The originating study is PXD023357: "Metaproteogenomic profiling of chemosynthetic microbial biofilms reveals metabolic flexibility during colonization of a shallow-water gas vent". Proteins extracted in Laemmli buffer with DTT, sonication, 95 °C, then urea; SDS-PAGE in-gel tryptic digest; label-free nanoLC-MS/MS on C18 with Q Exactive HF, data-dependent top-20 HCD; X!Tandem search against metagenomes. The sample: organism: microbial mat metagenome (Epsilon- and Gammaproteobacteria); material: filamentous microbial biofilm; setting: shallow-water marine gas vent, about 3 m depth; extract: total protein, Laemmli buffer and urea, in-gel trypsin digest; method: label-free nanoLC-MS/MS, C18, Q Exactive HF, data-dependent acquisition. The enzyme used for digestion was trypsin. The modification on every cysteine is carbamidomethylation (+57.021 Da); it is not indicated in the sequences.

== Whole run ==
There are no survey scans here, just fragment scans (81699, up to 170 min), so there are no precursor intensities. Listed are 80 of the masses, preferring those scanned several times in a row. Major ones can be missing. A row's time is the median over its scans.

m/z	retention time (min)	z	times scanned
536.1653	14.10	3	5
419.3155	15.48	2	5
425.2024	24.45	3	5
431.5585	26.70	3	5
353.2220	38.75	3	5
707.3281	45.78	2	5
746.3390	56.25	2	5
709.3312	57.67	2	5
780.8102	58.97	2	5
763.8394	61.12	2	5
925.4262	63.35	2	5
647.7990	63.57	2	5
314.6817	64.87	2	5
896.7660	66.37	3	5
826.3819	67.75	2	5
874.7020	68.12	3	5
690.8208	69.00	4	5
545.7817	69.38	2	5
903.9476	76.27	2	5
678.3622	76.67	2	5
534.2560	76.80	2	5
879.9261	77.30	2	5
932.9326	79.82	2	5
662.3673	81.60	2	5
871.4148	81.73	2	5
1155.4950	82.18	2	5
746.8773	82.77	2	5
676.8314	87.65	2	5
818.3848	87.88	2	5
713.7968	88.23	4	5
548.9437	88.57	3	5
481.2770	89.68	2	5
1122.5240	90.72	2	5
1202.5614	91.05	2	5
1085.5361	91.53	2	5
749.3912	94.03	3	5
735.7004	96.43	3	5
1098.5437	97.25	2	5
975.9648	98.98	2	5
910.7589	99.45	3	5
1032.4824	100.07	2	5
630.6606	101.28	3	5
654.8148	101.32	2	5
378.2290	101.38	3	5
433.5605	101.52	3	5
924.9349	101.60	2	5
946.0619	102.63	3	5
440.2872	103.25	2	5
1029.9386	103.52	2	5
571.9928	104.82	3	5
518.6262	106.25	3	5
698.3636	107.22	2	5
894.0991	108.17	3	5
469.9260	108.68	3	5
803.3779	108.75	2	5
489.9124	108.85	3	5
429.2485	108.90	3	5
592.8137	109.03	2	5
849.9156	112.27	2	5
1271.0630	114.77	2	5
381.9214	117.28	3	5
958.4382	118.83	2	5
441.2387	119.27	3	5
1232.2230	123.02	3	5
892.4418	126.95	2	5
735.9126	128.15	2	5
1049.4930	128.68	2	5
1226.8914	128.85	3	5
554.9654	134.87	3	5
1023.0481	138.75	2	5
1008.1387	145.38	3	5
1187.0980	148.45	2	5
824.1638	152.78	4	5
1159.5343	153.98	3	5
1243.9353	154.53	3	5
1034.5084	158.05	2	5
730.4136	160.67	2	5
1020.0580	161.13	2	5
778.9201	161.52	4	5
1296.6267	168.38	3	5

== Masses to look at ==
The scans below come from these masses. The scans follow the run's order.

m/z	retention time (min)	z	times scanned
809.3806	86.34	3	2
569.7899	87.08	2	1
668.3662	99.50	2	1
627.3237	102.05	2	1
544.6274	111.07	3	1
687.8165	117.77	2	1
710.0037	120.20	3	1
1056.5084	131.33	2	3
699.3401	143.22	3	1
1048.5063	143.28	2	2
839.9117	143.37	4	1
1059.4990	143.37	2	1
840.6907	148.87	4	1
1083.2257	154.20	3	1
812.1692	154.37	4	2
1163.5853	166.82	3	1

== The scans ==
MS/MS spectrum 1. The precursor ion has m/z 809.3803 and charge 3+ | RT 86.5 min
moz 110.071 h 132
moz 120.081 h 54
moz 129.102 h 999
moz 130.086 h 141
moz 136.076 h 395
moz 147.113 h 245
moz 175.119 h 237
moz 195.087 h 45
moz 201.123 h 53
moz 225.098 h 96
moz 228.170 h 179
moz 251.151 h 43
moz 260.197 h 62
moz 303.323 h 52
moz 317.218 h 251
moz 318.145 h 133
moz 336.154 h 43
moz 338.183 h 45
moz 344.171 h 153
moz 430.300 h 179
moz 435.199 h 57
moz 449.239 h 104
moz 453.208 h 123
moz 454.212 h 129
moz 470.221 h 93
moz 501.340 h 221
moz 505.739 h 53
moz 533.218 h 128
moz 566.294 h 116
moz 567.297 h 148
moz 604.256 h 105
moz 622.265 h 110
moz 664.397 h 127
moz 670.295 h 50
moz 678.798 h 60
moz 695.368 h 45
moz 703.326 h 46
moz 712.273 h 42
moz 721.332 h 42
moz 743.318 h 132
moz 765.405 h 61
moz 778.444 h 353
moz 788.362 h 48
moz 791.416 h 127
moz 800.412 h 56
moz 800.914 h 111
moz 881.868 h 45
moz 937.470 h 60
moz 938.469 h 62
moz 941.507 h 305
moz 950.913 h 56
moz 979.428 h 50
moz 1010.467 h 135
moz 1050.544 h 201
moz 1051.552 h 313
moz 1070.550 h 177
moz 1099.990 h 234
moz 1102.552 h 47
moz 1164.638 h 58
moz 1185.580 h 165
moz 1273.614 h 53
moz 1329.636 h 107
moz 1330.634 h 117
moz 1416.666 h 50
Best match: VKIEGHCDASGSDEYNYALGLK (very strong)
Fragment assignments:
147.113  y1
260.197  y2
317.218  y3
430.300  y4
501.340  y5
664.397  y6
778.444  y7
941.507  y8
1070.550  y9
1185.580  y10
1329.636  y12
1416.666  y13
1099.990  y20^2
228.170  b2
470.221  b8^2
1010.467  b9
505.739  b9^2
678.798  b13^2
743.318  b14^2
881.868  b16^2
129.102  y1-H2O
130.086  y1-NH3
195.087  int GH
110.071  H immonium
136.076  Y immonium
1330.634  y12 isotope

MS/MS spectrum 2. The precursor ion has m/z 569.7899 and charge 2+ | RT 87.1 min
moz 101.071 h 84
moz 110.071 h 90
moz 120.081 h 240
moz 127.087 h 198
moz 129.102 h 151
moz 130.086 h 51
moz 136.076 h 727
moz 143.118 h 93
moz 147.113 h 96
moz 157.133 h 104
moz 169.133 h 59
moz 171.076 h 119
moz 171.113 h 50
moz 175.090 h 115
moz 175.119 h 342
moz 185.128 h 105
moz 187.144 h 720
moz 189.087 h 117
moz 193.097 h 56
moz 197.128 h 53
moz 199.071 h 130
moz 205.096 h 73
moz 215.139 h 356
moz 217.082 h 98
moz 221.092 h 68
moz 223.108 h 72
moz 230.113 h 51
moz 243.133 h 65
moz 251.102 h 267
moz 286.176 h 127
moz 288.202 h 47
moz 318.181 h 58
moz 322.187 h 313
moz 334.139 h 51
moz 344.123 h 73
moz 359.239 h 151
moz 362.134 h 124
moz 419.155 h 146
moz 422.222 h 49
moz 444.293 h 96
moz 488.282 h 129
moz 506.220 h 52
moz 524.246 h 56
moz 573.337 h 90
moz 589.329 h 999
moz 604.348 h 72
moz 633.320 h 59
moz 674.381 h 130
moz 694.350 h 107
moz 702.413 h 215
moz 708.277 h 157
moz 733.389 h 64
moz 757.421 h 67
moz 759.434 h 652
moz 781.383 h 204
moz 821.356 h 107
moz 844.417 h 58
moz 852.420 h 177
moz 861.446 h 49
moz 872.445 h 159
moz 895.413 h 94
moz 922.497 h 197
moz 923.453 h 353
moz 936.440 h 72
Best match: ESYGITEALR (very strong)
Fragment assignments:
175.119  y1
288.202  y2
359.239  y3
488.282  y4
589.329  y5
702.413  y6
759.434  y7
922.497  y8
217.082  b2
199.071  b2-H2O
362.134  b3-H2O
419.155  b4-H2O
189.087  a2
136.076  Y immonium

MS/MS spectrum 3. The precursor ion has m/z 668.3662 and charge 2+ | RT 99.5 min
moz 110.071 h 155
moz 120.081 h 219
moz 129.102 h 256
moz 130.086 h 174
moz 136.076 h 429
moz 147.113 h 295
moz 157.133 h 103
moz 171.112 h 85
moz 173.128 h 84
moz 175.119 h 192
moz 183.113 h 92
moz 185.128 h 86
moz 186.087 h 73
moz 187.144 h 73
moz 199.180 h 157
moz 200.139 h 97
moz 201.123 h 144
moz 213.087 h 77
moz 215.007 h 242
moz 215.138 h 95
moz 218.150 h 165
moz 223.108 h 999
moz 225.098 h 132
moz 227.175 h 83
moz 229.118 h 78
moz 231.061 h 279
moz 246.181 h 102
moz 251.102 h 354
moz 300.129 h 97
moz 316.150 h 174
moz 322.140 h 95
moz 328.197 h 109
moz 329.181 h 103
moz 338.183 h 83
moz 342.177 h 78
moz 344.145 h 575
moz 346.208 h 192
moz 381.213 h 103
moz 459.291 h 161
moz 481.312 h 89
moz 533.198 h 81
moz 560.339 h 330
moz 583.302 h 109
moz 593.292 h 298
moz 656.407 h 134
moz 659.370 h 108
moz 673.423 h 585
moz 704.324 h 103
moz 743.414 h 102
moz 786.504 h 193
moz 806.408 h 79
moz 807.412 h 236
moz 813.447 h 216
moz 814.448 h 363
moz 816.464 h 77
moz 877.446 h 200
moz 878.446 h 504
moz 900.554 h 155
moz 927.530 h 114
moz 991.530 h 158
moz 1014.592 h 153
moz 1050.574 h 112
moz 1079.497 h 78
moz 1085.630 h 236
Best match: SYANNILTIQAK (very strong)
Fragment assignments:
147.113  y1
218.150  y2
346.208  y3
459.291  y4
560.339  y5
673.423  y6
786.504  y7
900.554  y8
1014.592  y9
1085.630  y10
251.102  b2
322.140  b3
877.446  b8
129.102  y1-H2O
130.086  y1-NH3
200.139  y2-H2O
201.123  y2-NH3
328.197  y3-H2O
329.181  y3-NH3
533.198  b5-NH3
223.108  a2
186.087  int AN
187.144  int LT-CO
199.180  int IL-CO
215.138  int LT
227.175  int IL
300.129  int ANN
342.177  int NNI
136.076  Y immonium

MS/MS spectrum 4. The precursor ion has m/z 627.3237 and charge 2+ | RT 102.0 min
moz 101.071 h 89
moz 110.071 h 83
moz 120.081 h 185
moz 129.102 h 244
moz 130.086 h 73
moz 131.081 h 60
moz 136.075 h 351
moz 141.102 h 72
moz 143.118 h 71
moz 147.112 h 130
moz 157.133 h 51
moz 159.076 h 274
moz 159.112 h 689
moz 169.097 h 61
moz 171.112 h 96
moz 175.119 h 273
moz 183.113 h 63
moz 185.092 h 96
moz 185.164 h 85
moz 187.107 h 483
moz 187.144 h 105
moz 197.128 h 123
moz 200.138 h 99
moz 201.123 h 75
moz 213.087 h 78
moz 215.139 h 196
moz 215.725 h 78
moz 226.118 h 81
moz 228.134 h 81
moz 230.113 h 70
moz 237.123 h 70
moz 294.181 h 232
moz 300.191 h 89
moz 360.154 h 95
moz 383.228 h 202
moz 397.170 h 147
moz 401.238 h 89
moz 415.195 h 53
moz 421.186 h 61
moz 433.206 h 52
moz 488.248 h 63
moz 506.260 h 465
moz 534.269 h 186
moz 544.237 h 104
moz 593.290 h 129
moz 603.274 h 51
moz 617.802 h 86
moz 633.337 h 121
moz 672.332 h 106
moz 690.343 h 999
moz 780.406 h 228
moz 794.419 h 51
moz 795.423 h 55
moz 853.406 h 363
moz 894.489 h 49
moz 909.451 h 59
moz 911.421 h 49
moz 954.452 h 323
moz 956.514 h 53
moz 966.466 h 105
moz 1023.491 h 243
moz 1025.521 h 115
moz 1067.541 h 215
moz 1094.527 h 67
Best match: SVITYPSPDFK (very strong)
Fragment assignments:
147.112  y1
294.181  y2
506.260  y4
593.290  y5
690.343  y6
853.406  y7
954.452  y8
1067.541  y9
534.269  y9^2
187.107  b2
300.191  b3
401.238  b4
129.102  y1-H2O
130.086  y1-NH3
488.248  y4-H2O
672.332  y6-H2O
169.097  b2-H2O
383.228  b4-H2O
159.112  a2
185.092  int PS
187.144  int IT-CO
197.128  int IT-H2O
213.087  int PD
215.139  int IT
360.154  int PDF
397.170  int PSPD
544.237  int PSPDF
120.081  F immonium
136.075  Y immonium

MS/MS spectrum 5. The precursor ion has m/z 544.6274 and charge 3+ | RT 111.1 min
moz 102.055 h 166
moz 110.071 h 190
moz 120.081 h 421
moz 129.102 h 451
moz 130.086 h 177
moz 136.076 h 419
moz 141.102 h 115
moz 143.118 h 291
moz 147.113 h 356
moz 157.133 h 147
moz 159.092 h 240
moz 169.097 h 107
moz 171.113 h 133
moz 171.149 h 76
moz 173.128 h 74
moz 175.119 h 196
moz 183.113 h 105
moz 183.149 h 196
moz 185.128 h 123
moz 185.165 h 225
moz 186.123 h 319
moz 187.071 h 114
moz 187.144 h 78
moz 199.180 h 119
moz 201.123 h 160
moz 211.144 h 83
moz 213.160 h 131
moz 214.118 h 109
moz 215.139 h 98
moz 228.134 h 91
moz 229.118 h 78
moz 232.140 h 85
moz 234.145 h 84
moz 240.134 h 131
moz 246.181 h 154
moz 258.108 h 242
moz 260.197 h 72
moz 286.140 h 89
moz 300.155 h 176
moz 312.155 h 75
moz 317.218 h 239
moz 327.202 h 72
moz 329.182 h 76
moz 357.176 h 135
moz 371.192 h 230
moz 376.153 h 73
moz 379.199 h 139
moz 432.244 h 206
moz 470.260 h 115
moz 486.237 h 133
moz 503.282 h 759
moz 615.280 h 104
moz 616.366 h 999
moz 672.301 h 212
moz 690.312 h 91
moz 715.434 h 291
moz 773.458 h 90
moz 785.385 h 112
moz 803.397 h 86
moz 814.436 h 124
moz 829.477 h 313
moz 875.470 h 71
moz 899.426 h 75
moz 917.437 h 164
Best match: EKM(ox)VEGINVLADAVK (very strong)
Fragment assignments:
147.113  y1
246.181  y2
317.218  y3
432.244  y4
503.282  y5
616.366  y6
715.434  y7
829.477  y8
690.312  b6
803.397  b7
917.437  b8
129.102  y1-H2O
130.086  y1-NH3
240.134  b2-H2O
486.237  b4-H2O
615.280  b5-H2O
672.301  b6-H2O
785.385  b7-H2O
899.426  b8-H2O
102.055  a1
143.118  int GI-CO
157.133  int LA-CO
171.113  int GI
185.128  int LA
185.165  int VL-CO
186.123  int NV-CO
187.071  int EG
201.123  int VE-CO
213.160  int VL
214.118  int NV
228.134  int IN
229.118  int VE
258.108  int ADA
286.140  int VEG
300.155  int EGI
327.202  int INV
357.176  int ADAV
371.192  int LADA
376.153  int M(ox)VE

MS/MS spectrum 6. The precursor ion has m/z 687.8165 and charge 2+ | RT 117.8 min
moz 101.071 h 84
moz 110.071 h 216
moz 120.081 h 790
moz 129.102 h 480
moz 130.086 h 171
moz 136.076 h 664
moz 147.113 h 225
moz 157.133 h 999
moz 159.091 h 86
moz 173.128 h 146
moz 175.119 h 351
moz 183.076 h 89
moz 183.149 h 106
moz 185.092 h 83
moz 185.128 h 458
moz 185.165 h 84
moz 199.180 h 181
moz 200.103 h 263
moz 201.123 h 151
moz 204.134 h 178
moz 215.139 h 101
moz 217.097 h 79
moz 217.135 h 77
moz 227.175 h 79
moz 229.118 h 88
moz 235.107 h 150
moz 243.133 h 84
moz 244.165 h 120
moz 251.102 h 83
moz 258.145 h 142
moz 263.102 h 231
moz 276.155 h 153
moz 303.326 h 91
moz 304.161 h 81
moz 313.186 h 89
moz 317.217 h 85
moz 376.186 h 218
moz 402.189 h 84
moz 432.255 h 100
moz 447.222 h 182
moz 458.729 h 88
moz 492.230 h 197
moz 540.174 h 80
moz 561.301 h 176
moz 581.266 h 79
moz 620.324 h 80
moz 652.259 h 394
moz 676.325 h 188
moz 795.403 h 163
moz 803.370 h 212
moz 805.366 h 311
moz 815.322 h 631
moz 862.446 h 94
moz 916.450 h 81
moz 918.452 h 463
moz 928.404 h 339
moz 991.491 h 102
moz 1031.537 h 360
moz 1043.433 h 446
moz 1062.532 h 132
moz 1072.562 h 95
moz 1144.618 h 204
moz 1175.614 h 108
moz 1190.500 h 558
Best match: AIFDLYCTDEK (very strong)
Fragment assignments:
147.113  y1
276.155  y2
492.230  y4
652.259  y5
815.322  y6
928.404  y7
1043.433  y8
1190.500  y9
185.128  b2
447.222  b4
129.102  y1-H2O
130.086  y1-NH3
258.145  y2-H2O
157.133  a2
201.123  int DL-CO
229.118  int DL
235.107  int FD-CO
263.102  int FD
376.186  int IFD
540.174  int YCTD
120.081  F immonium
136.076  Y immonium

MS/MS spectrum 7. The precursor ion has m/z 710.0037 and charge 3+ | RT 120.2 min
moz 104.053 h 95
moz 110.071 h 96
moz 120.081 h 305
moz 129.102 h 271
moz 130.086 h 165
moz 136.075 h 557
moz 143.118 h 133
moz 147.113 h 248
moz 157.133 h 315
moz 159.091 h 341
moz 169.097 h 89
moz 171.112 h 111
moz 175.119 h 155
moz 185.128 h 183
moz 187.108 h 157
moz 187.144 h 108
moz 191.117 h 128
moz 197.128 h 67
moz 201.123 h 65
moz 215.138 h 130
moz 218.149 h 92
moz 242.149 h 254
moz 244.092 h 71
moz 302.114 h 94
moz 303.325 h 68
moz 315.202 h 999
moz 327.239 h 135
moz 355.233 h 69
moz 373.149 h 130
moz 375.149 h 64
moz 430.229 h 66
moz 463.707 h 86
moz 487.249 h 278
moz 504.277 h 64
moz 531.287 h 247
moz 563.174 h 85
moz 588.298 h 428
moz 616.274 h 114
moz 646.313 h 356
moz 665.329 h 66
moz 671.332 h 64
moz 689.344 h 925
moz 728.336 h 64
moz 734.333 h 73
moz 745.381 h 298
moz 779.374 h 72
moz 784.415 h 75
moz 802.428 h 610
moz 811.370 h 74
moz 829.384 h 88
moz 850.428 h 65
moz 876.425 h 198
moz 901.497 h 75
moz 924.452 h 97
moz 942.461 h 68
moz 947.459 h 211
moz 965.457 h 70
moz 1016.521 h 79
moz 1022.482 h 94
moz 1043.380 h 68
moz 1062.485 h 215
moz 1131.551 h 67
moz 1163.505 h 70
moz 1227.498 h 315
Best match: ALGLYM(ox)NM(ox)ADDVLTTGDPAK (very strong)
Fragment assignments:
147.113  y1
218.149  y2
315.202  y3
430.229  y4
487.249  y5
588.298  y6
689.344  y7
802.428  y8
901.497  y9
1016.521  y10
1131.551  y11
185.128  b2
242.149  b3
355.233  b4
665.329  b6
779.374  b7
1227.498  b11
129.102  y1-H2O
130.086  y1-NH3
201.123  y2-NH3
671.332  y7-H2O
784.415  y8-H2O
1163.505  b11-CH4SO
157.133  a2
327.239  a4
143.118  int LG-CO
169.097  int PA
171.112  int LG
187.144  int LT-CO
197.128  int LT-H2O
215.138  int LT
375.149  int TTGD
104.053  M immonium
136.075  Y immonium

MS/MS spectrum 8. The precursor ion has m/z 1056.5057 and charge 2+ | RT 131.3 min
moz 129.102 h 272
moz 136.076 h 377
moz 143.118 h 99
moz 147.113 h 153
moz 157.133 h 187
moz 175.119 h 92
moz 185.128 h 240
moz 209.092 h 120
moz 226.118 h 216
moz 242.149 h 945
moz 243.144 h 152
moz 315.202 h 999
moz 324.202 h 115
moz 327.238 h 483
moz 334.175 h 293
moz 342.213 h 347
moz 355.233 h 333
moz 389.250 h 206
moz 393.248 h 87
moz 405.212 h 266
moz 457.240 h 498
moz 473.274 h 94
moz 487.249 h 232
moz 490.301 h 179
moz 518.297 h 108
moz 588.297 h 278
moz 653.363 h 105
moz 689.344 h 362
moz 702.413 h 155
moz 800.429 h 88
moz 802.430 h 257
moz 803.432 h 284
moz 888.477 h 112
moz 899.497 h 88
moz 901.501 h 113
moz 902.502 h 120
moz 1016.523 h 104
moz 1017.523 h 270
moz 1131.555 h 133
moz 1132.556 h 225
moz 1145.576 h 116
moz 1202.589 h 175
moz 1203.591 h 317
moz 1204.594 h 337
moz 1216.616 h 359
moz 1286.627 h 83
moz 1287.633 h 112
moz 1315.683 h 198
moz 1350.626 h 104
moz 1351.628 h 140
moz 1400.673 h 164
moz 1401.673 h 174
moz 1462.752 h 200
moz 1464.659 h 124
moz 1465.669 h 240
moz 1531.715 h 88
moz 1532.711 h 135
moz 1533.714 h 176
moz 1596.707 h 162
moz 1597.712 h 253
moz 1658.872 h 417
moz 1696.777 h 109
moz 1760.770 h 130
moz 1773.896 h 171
Relative to scan 7, this peptide measures about 15.99 Da lighter. Shared peaks include scan 7's y3, y5, y6, y7, y8, y9, y10 and y11.
Best match: ALGLYMNM(ox)ADDVLTTGDPAK (weak) or ALGLYM(ox)NMADDVLTTGDPAK (weak)
Fragment assignments for the first candidate:
147.113  y1
315.202  y3
487.249  y5
588.297  y6
689.344  y7
802.430  y8
901.501  y9
1016.523  y10
1131.555  y11
1202.589  y12
185.128  b2
242.149  b3
355.233  b4
518.297  b5
129.102  y1-H2O
157.133  a2
327.238  a4
490.301  a5
334.175  int GLY
136.076  Y immonium
902.502  y9 isotope

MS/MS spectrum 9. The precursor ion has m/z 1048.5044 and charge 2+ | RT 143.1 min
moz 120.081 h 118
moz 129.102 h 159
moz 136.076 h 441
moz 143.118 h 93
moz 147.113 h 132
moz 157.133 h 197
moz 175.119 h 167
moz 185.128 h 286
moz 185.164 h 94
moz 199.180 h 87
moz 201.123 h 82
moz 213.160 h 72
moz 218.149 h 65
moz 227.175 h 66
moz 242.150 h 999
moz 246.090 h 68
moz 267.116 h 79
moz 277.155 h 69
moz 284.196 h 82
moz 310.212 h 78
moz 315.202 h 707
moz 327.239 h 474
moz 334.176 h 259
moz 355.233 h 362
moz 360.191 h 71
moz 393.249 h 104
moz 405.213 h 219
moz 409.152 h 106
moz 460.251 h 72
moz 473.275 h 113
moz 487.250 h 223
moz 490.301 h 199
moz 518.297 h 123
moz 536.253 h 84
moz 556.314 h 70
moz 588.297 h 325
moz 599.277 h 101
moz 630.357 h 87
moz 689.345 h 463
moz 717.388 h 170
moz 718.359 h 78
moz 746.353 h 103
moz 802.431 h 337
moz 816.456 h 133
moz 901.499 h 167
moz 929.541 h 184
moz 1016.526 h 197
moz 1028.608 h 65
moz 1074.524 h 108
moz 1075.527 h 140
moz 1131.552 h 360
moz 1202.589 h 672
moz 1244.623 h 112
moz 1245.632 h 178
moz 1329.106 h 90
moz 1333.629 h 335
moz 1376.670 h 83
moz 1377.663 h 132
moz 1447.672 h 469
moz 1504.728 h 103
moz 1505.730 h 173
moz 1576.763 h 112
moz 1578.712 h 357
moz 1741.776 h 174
Compared with scan 7, the neutral mass is about 32.00 Da lighter. Recurring here: scan 7's y3, y5, y6, y7, y8, y9, y10 and y11.
Best match: ALGLYMNMADDVLTTGDPAK (very strong)
Fragment assignments:
147.113  y1
218.149  y2
315.202  y3
487.250  y5
588.297  y6
689.345  y7
802.431  y8
901.499  y9
1016.526  y10
1131.552  y11
1202.589  y12
1333.629  y13
1447.672  y14
1578.712  y15
1741.776  y16
185.128  b2
242.150  b3
355.233  b4
518.297  b5
129.102  y1-H2O
201.123  y2-NH3
746.353  b7-NH3
157.133  a2
327.239  a4
490.301  a5
185.164  int VL-CO
213.160  int VL
246.090  int MN
277.155  int LY
284.196  int LGL
334.176  int GLY
409.152  int YMN
136.076  Y immonium

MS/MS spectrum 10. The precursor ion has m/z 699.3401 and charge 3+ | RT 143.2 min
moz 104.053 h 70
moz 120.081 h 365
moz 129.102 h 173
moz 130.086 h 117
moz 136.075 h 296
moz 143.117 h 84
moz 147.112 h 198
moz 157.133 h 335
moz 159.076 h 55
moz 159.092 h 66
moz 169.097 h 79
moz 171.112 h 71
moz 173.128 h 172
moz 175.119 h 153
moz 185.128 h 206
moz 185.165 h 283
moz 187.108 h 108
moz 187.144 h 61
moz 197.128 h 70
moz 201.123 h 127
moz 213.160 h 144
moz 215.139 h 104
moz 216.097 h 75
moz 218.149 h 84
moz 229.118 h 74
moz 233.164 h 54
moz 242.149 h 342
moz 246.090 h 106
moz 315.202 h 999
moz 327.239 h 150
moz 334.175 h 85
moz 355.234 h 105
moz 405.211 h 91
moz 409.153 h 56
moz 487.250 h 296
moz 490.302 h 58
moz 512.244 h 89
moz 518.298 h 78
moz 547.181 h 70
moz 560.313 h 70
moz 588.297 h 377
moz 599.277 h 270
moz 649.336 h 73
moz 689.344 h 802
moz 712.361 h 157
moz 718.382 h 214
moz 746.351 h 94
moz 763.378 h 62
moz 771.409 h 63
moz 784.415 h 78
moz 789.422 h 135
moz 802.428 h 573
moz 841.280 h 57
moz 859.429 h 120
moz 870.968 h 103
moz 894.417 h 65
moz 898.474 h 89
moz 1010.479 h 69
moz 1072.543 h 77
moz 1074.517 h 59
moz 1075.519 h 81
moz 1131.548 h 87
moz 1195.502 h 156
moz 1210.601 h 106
The same neutral mass as scan 9, at another charge and at about the same time. The peaks in common include scan 9's y1, y2, y3, y5, y6, y7, y8 and y11.
Best match: ALGLYMNMADDVLTTGDPAK (very strong)
Fragment assignments:
147.112  y1
218.149  y2
315.202  y3
487.250  y5
588.297  y6
689.344  y7
802.428  y8
1131.548  y11
185.128  b2
242.149  b3
355.234  b4
518.298  b5
649.336  b6
763.378  b7
894.417  b8
1195.502  b11
129.102  y1-H2O
130.086  y1-NH3
201.123  y2-NH3
784.415  y8-H2O
746.351  b7-NH3
157.133  a2
327.239  a4
490.302  a5
143.117  int LG-CO
159.076  int TG
169.097  int PA
171.112  int LG
185.165  int VL-CO
187.144  int LT-CO
197.128  int LT-H2O
213.160  int VL
215.139  int LT
246.090  int MN
334.175  int GLY
409.153  int YMN
104.053  M immonium
136.075  Y immonium

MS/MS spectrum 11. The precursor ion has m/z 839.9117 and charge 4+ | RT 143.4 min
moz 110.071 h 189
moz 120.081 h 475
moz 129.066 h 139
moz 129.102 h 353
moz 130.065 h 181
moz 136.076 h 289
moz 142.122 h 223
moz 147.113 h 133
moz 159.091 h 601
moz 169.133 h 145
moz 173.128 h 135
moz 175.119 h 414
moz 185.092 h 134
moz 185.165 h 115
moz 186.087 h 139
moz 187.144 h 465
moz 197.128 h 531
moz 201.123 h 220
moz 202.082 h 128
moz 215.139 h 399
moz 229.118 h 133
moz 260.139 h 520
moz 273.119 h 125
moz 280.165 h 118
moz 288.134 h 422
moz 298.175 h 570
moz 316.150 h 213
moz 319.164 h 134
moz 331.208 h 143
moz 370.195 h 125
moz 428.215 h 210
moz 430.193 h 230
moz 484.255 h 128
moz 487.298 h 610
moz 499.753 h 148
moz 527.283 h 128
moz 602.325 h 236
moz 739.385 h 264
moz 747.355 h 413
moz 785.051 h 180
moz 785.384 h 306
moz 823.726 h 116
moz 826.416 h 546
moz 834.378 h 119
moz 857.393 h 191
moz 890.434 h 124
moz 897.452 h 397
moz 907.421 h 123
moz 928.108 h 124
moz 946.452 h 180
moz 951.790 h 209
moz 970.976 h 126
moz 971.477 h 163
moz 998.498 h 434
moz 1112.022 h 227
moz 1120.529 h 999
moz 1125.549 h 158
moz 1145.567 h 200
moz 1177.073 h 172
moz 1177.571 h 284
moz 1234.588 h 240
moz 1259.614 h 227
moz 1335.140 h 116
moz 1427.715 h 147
Best match: LTAWAESLELPSDKVCFFNFTASHDGVGVR at M+3 (very strong)
Fragment assignments:
175.119  y1
331.208  y3
487.298  y5
602.325  y6
739.385  y7
370.195  y7^2
826.416  y8
897.452  y9
998.498  y10
499.753  y10^2
1145.567  y11
1259.614  y12
857.393  y15^2
970.976  y17^2
1120.529  y20^2
747.355  y20^3
1177.073  y21^2
785.051  y21^3
215.139  b2
1112.022  y20-NH3^2
197.128  b2-H2O
187.144  a2
173.128  int SL-CO
185.092  int PS
201.123  int SL
280.165  int LPS-H2O
298.175  int LPS
428.215  int PSDK
527.283  int PSDKV
110.071  H immonium
120.081  F immonium
159.091  W immonium
785.384  y21^3 isotope
971.477  y17^2 isotope
1177.571  y21^2 isotope

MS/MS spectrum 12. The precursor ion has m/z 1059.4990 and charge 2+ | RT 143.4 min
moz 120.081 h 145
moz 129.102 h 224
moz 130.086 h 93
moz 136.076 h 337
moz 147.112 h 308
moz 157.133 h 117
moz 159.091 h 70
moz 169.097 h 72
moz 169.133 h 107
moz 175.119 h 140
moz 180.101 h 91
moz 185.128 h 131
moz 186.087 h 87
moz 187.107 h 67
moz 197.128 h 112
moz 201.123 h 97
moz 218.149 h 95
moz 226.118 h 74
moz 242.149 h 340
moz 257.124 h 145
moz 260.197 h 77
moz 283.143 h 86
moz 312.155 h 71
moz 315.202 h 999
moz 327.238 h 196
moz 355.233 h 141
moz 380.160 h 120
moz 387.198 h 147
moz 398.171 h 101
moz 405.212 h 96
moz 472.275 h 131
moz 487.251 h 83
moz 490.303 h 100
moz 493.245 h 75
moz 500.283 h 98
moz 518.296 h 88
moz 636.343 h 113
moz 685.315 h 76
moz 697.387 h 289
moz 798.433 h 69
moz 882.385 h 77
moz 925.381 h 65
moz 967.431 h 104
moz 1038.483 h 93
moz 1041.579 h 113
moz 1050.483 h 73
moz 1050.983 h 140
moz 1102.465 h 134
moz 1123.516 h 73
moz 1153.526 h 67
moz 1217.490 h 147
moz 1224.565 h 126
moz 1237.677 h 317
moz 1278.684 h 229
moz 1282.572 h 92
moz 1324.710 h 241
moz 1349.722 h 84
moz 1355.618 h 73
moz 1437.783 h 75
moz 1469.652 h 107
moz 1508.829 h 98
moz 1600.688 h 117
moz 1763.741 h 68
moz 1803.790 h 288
Relative to scan 10, this peptide measures about 21.98 Da heavier. Recurring here: that scan's b2, b3, b4, b5, y1, y2, y3 and y5. Moved by the same mass: scan 10's b11 to 1217.490, y11 to 1153.526.
Best match: ALGLYMNMADDVLTTGDPAK with a sodium ion in place of a proton (+21.982 Da) (unlocalised) (strong)
Fragment assignments:
147.112  y1
218.149  y2
315.202  y3
487.251  y5
1153.526  y11
1224.565  y12
1355.618  y13
1469.652  y14
1600.688  y15
1763.741  y16
882.385  y16^2
967.431  y18^2
185.128  b2
242.149  b3
355.233  b4
518.296  b5
1102.465  b10
1217.490  b11
1803.790  b17
129.102  y1-H2O
130.086  y1-NH3
201.123  y2-NH3
500.283  b5-H2O
157.133  a2
327.238  a4
490.303  a5
1050.483  p-H2O^2
1050.983  p-NH3^2
169.097  int PA
136.076  Y immonium

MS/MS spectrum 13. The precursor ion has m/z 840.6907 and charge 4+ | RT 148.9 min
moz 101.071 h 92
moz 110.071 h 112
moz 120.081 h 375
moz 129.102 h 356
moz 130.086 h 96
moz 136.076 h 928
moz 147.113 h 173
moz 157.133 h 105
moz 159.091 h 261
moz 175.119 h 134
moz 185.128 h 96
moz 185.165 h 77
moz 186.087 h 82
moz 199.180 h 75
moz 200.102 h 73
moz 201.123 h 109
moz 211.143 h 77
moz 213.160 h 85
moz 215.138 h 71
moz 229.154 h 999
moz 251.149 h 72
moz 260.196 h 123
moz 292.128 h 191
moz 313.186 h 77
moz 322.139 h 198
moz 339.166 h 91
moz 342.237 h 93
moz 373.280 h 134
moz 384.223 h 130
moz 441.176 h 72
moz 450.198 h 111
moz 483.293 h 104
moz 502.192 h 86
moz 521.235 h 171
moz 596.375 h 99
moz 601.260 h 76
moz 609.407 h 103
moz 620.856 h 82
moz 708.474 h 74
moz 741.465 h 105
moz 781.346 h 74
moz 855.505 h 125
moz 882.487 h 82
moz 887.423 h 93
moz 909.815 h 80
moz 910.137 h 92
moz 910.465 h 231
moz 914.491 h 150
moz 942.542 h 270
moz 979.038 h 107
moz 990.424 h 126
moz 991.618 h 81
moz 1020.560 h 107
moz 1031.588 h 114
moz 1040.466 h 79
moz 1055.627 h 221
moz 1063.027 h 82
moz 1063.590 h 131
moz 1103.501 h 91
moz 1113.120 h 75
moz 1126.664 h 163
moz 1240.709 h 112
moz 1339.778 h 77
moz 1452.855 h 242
Best match: TGYQAIADEWVGIKPGTDAMLALSMMHVLLK (strong)
Fragment assignments:
147.113  y1
260.196  y2
373.280  y3
609.407  y5
1113.120  y21^2
322.139  b3
450.198  b4
521.235  b5
129.102  y1-H2O
130.086  y1-NH3
313.186  int QAI
384.223  int QAIA
502.192  int ADEW
101.071  Q immonium
110.071  H immonium
136.076  Y immonium
159.091  W immonium

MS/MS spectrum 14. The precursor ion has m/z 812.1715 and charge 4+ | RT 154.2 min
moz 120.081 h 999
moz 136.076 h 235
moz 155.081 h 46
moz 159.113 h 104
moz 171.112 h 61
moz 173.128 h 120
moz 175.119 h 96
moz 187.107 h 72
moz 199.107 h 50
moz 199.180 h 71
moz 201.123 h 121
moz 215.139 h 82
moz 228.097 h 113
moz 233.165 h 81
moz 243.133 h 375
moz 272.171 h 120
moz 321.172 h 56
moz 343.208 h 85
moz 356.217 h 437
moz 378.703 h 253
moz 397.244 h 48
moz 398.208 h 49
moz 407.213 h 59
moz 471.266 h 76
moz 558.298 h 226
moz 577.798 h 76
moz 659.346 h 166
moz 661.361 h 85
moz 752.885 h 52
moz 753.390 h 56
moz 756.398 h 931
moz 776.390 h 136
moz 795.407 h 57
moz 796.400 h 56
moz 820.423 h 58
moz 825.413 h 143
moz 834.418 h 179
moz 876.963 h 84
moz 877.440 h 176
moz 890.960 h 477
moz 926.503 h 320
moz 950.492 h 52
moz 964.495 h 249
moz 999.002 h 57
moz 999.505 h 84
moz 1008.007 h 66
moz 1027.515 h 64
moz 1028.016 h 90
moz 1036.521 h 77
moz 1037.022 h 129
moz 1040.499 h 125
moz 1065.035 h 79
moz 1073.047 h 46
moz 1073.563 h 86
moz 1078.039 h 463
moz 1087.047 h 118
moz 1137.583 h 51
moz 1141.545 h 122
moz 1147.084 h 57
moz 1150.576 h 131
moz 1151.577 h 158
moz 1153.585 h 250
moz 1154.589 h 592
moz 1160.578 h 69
Best match: SLITFWQHHPGLSYLFSGTFIGPTSQAPR (very strong)
Fragment assignments:
175.119  y1
272.171  y2
343.208  y3
471.266  y4
558.298  y5
659.346  y6
756.398  y7
378.703  y7^2
407.213  y8^2
926.503  y9
1073.563  y10
201.123  b2
1150.576  b9
752.885  b13^2
834.418  b14^2
890.960  b15^2
964.495  b16^2
1008.007  b17^2
1036.521  b18^2
1087.047  b19^2
1160.578  b20^2
321.172  y6-H2O^2
795.407  y8-H2O
796.400  y8-NH3
398.208  y8-H2O^2
397.244  b4-H2O
825.413  b14-H2O^2
999.002  b17-H2O^2
999.505  b17-NH3^2
1027.515  b18-H2O^2
1028.016  b18-NH3^2
1078.039  b19-H2O^2
1151.577  b20-H2O^2
173.128  a2
155.081  int PG
171.112  int GL
199.107  int PT
215.139  int IT
120.081  F immonium
136.076  Y immonium
753.390  b13^2 isotope
1037.022  b18^2 isotope

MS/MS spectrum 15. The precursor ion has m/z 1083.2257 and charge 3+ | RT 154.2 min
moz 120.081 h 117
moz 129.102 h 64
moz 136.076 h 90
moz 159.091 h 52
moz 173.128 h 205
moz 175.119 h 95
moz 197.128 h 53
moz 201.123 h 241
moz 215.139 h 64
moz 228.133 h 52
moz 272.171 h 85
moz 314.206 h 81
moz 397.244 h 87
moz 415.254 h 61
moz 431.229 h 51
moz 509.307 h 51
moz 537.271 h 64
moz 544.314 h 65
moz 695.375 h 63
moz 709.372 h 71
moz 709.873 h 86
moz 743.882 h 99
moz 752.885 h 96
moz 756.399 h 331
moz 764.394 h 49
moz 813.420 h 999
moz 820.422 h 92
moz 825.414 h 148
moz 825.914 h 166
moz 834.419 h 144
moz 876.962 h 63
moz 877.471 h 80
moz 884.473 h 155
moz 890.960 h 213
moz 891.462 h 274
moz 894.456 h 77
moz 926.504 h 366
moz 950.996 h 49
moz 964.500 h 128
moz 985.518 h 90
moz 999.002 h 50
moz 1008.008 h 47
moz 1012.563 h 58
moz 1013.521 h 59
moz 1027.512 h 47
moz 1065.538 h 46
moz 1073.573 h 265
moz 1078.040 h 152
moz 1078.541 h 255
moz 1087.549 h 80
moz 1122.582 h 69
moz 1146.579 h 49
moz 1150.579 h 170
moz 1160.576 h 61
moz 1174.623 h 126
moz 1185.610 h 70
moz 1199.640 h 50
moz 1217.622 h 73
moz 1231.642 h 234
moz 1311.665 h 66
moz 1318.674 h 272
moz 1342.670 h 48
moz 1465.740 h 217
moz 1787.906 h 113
Best match: SLITFWQHHPGLSYLFSGTFIGPTSQAPR at M+2 (very strong)
Fragment assignments:
175.119  y1
272.171  y2
756.399  y7
813.420  y8
926.504  y9
1073.573  y10
1174.623  y11
1231.642  y12
1318.674  y13
1465.740  y14
1185.610  y22^2
1342.670  y24^2
201.123  b2
314.206  b3
415.254  b4
1013.521  b8
1150.579  b9
709.372  b12^2
752.885  b13^2
834.419  b14^2
890.960  b15^2
964.500  b16^2
1008.008  b17^2
1160.576  b20^2
397.244  b4-H2O
544.314  b5-H2O
743.882  b13-H2O^2
825.414  b14-H2O^2
999.002  b17-H2O^2
1027.512  b18-H2O^2
1078.040  b19-H2O^2
1078.541  b19-NH3^2
173.128  a2
985.518  a8
1122.582  a9
197.128  int IT-H2O
215.139  int IT
120.081  F immonium
136.076  Y immonium
159.091  W immonium
709.873  b12^2 isotope
825.914  b14-H2O^2 isotope
891.462  b15^2 isotope

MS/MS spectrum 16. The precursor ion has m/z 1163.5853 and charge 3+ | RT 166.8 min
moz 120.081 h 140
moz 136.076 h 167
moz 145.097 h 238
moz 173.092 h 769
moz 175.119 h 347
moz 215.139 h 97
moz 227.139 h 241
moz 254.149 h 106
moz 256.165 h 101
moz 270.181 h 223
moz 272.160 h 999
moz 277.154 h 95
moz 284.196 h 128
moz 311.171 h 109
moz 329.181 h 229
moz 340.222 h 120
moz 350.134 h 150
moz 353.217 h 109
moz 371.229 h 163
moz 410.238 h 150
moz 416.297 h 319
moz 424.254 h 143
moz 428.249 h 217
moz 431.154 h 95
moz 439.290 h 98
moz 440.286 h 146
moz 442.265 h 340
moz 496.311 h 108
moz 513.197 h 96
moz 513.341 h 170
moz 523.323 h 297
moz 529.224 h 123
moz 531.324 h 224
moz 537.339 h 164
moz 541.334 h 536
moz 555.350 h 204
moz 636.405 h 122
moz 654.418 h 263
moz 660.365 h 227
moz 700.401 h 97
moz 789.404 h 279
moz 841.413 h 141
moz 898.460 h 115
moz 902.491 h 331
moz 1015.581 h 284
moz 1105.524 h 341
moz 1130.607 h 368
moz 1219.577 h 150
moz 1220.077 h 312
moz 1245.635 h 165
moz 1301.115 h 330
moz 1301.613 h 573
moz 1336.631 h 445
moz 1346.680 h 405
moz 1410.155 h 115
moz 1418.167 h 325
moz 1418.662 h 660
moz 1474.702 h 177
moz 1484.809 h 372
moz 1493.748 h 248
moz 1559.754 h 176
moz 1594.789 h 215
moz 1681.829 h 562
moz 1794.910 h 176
Best match: TAVVGLLYAYDLGNEDISTFTDDILEEDKIR (very strong)
Fragment assignments:
175.119  y1
416.297  y3
531.324  y4
660.365  y5
789.404  y6
902.491  y7
1015.581  y8
1130.607  y9
1245.635  y10
1346.680  y11
1493.748  y12
1594.789  y13
1681.829  y14
841.413  y14^2
1794.910  y15
1105.524  y19^2
1219.577  y21^2
1301.115  y22^2
1336.631  y23^2
1418.167  y24^2
1474.702  y25^2
1559.754  y27^2
173.092  b2
272.160  b3
371.229  b4
428.249  b5
541.334  b6
654.418  b7
254.149  b3-H2O
353.217  b4-H2O
410.238  b5-H2O
523.323  b6-H2O
636.405  b7-H2O
145.097  a2
513.341  a6
256.165  int VVG
270.181  int AVV
277.154  int LY
284.196  int GLL
350.134  int AYD
513.197  int YAYD
120.081  F immonium
136.076  Y immonium
1220.077  y21^2 isotope
1301.613  y22^2 isotope
1418.662  y24^2 isotope

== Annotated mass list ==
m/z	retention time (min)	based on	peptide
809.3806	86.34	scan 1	VKIEGHCDASGSDEYNYALGLK
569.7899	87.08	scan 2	ESYGITEALR
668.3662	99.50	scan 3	SYANNILTIQAK
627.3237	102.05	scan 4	SVITYPSPDFK
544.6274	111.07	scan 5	EKM(ox)VEGINVLADAVK
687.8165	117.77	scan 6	AIFDLYCTDEK
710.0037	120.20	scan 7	ALGLYM(ox)NM(ox)ADDVLTTGDPAK
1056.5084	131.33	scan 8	ALGLYMNM(ox)ADDVLTTGDPAK (site uncertain)
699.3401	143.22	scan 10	ALGLYMNMADDVLTTGDPAK
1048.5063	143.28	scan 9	ALGLYMNMADDVLTTGDPAK
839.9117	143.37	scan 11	LTAWAESLELPSDKVCFFNFTASHDGVGVR at M+3
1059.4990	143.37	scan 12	ALGLYMNMADDVLTTGDPAK + a sodium ion in place of a proton (+21.982 Da) (site open)
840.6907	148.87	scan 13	TGYQAIADEWVGIKPGTDAMLALSMMHVLLK
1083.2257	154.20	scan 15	SLITFWQHHPGLSYLFSGTFIGPTSQAPR at M+2
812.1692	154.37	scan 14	SLITFWQHHPGLSYLFSGTFIGPTSQAPR
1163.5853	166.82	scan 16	TAVVGLLYAYDLGNEDISTFTDDILEEDKIR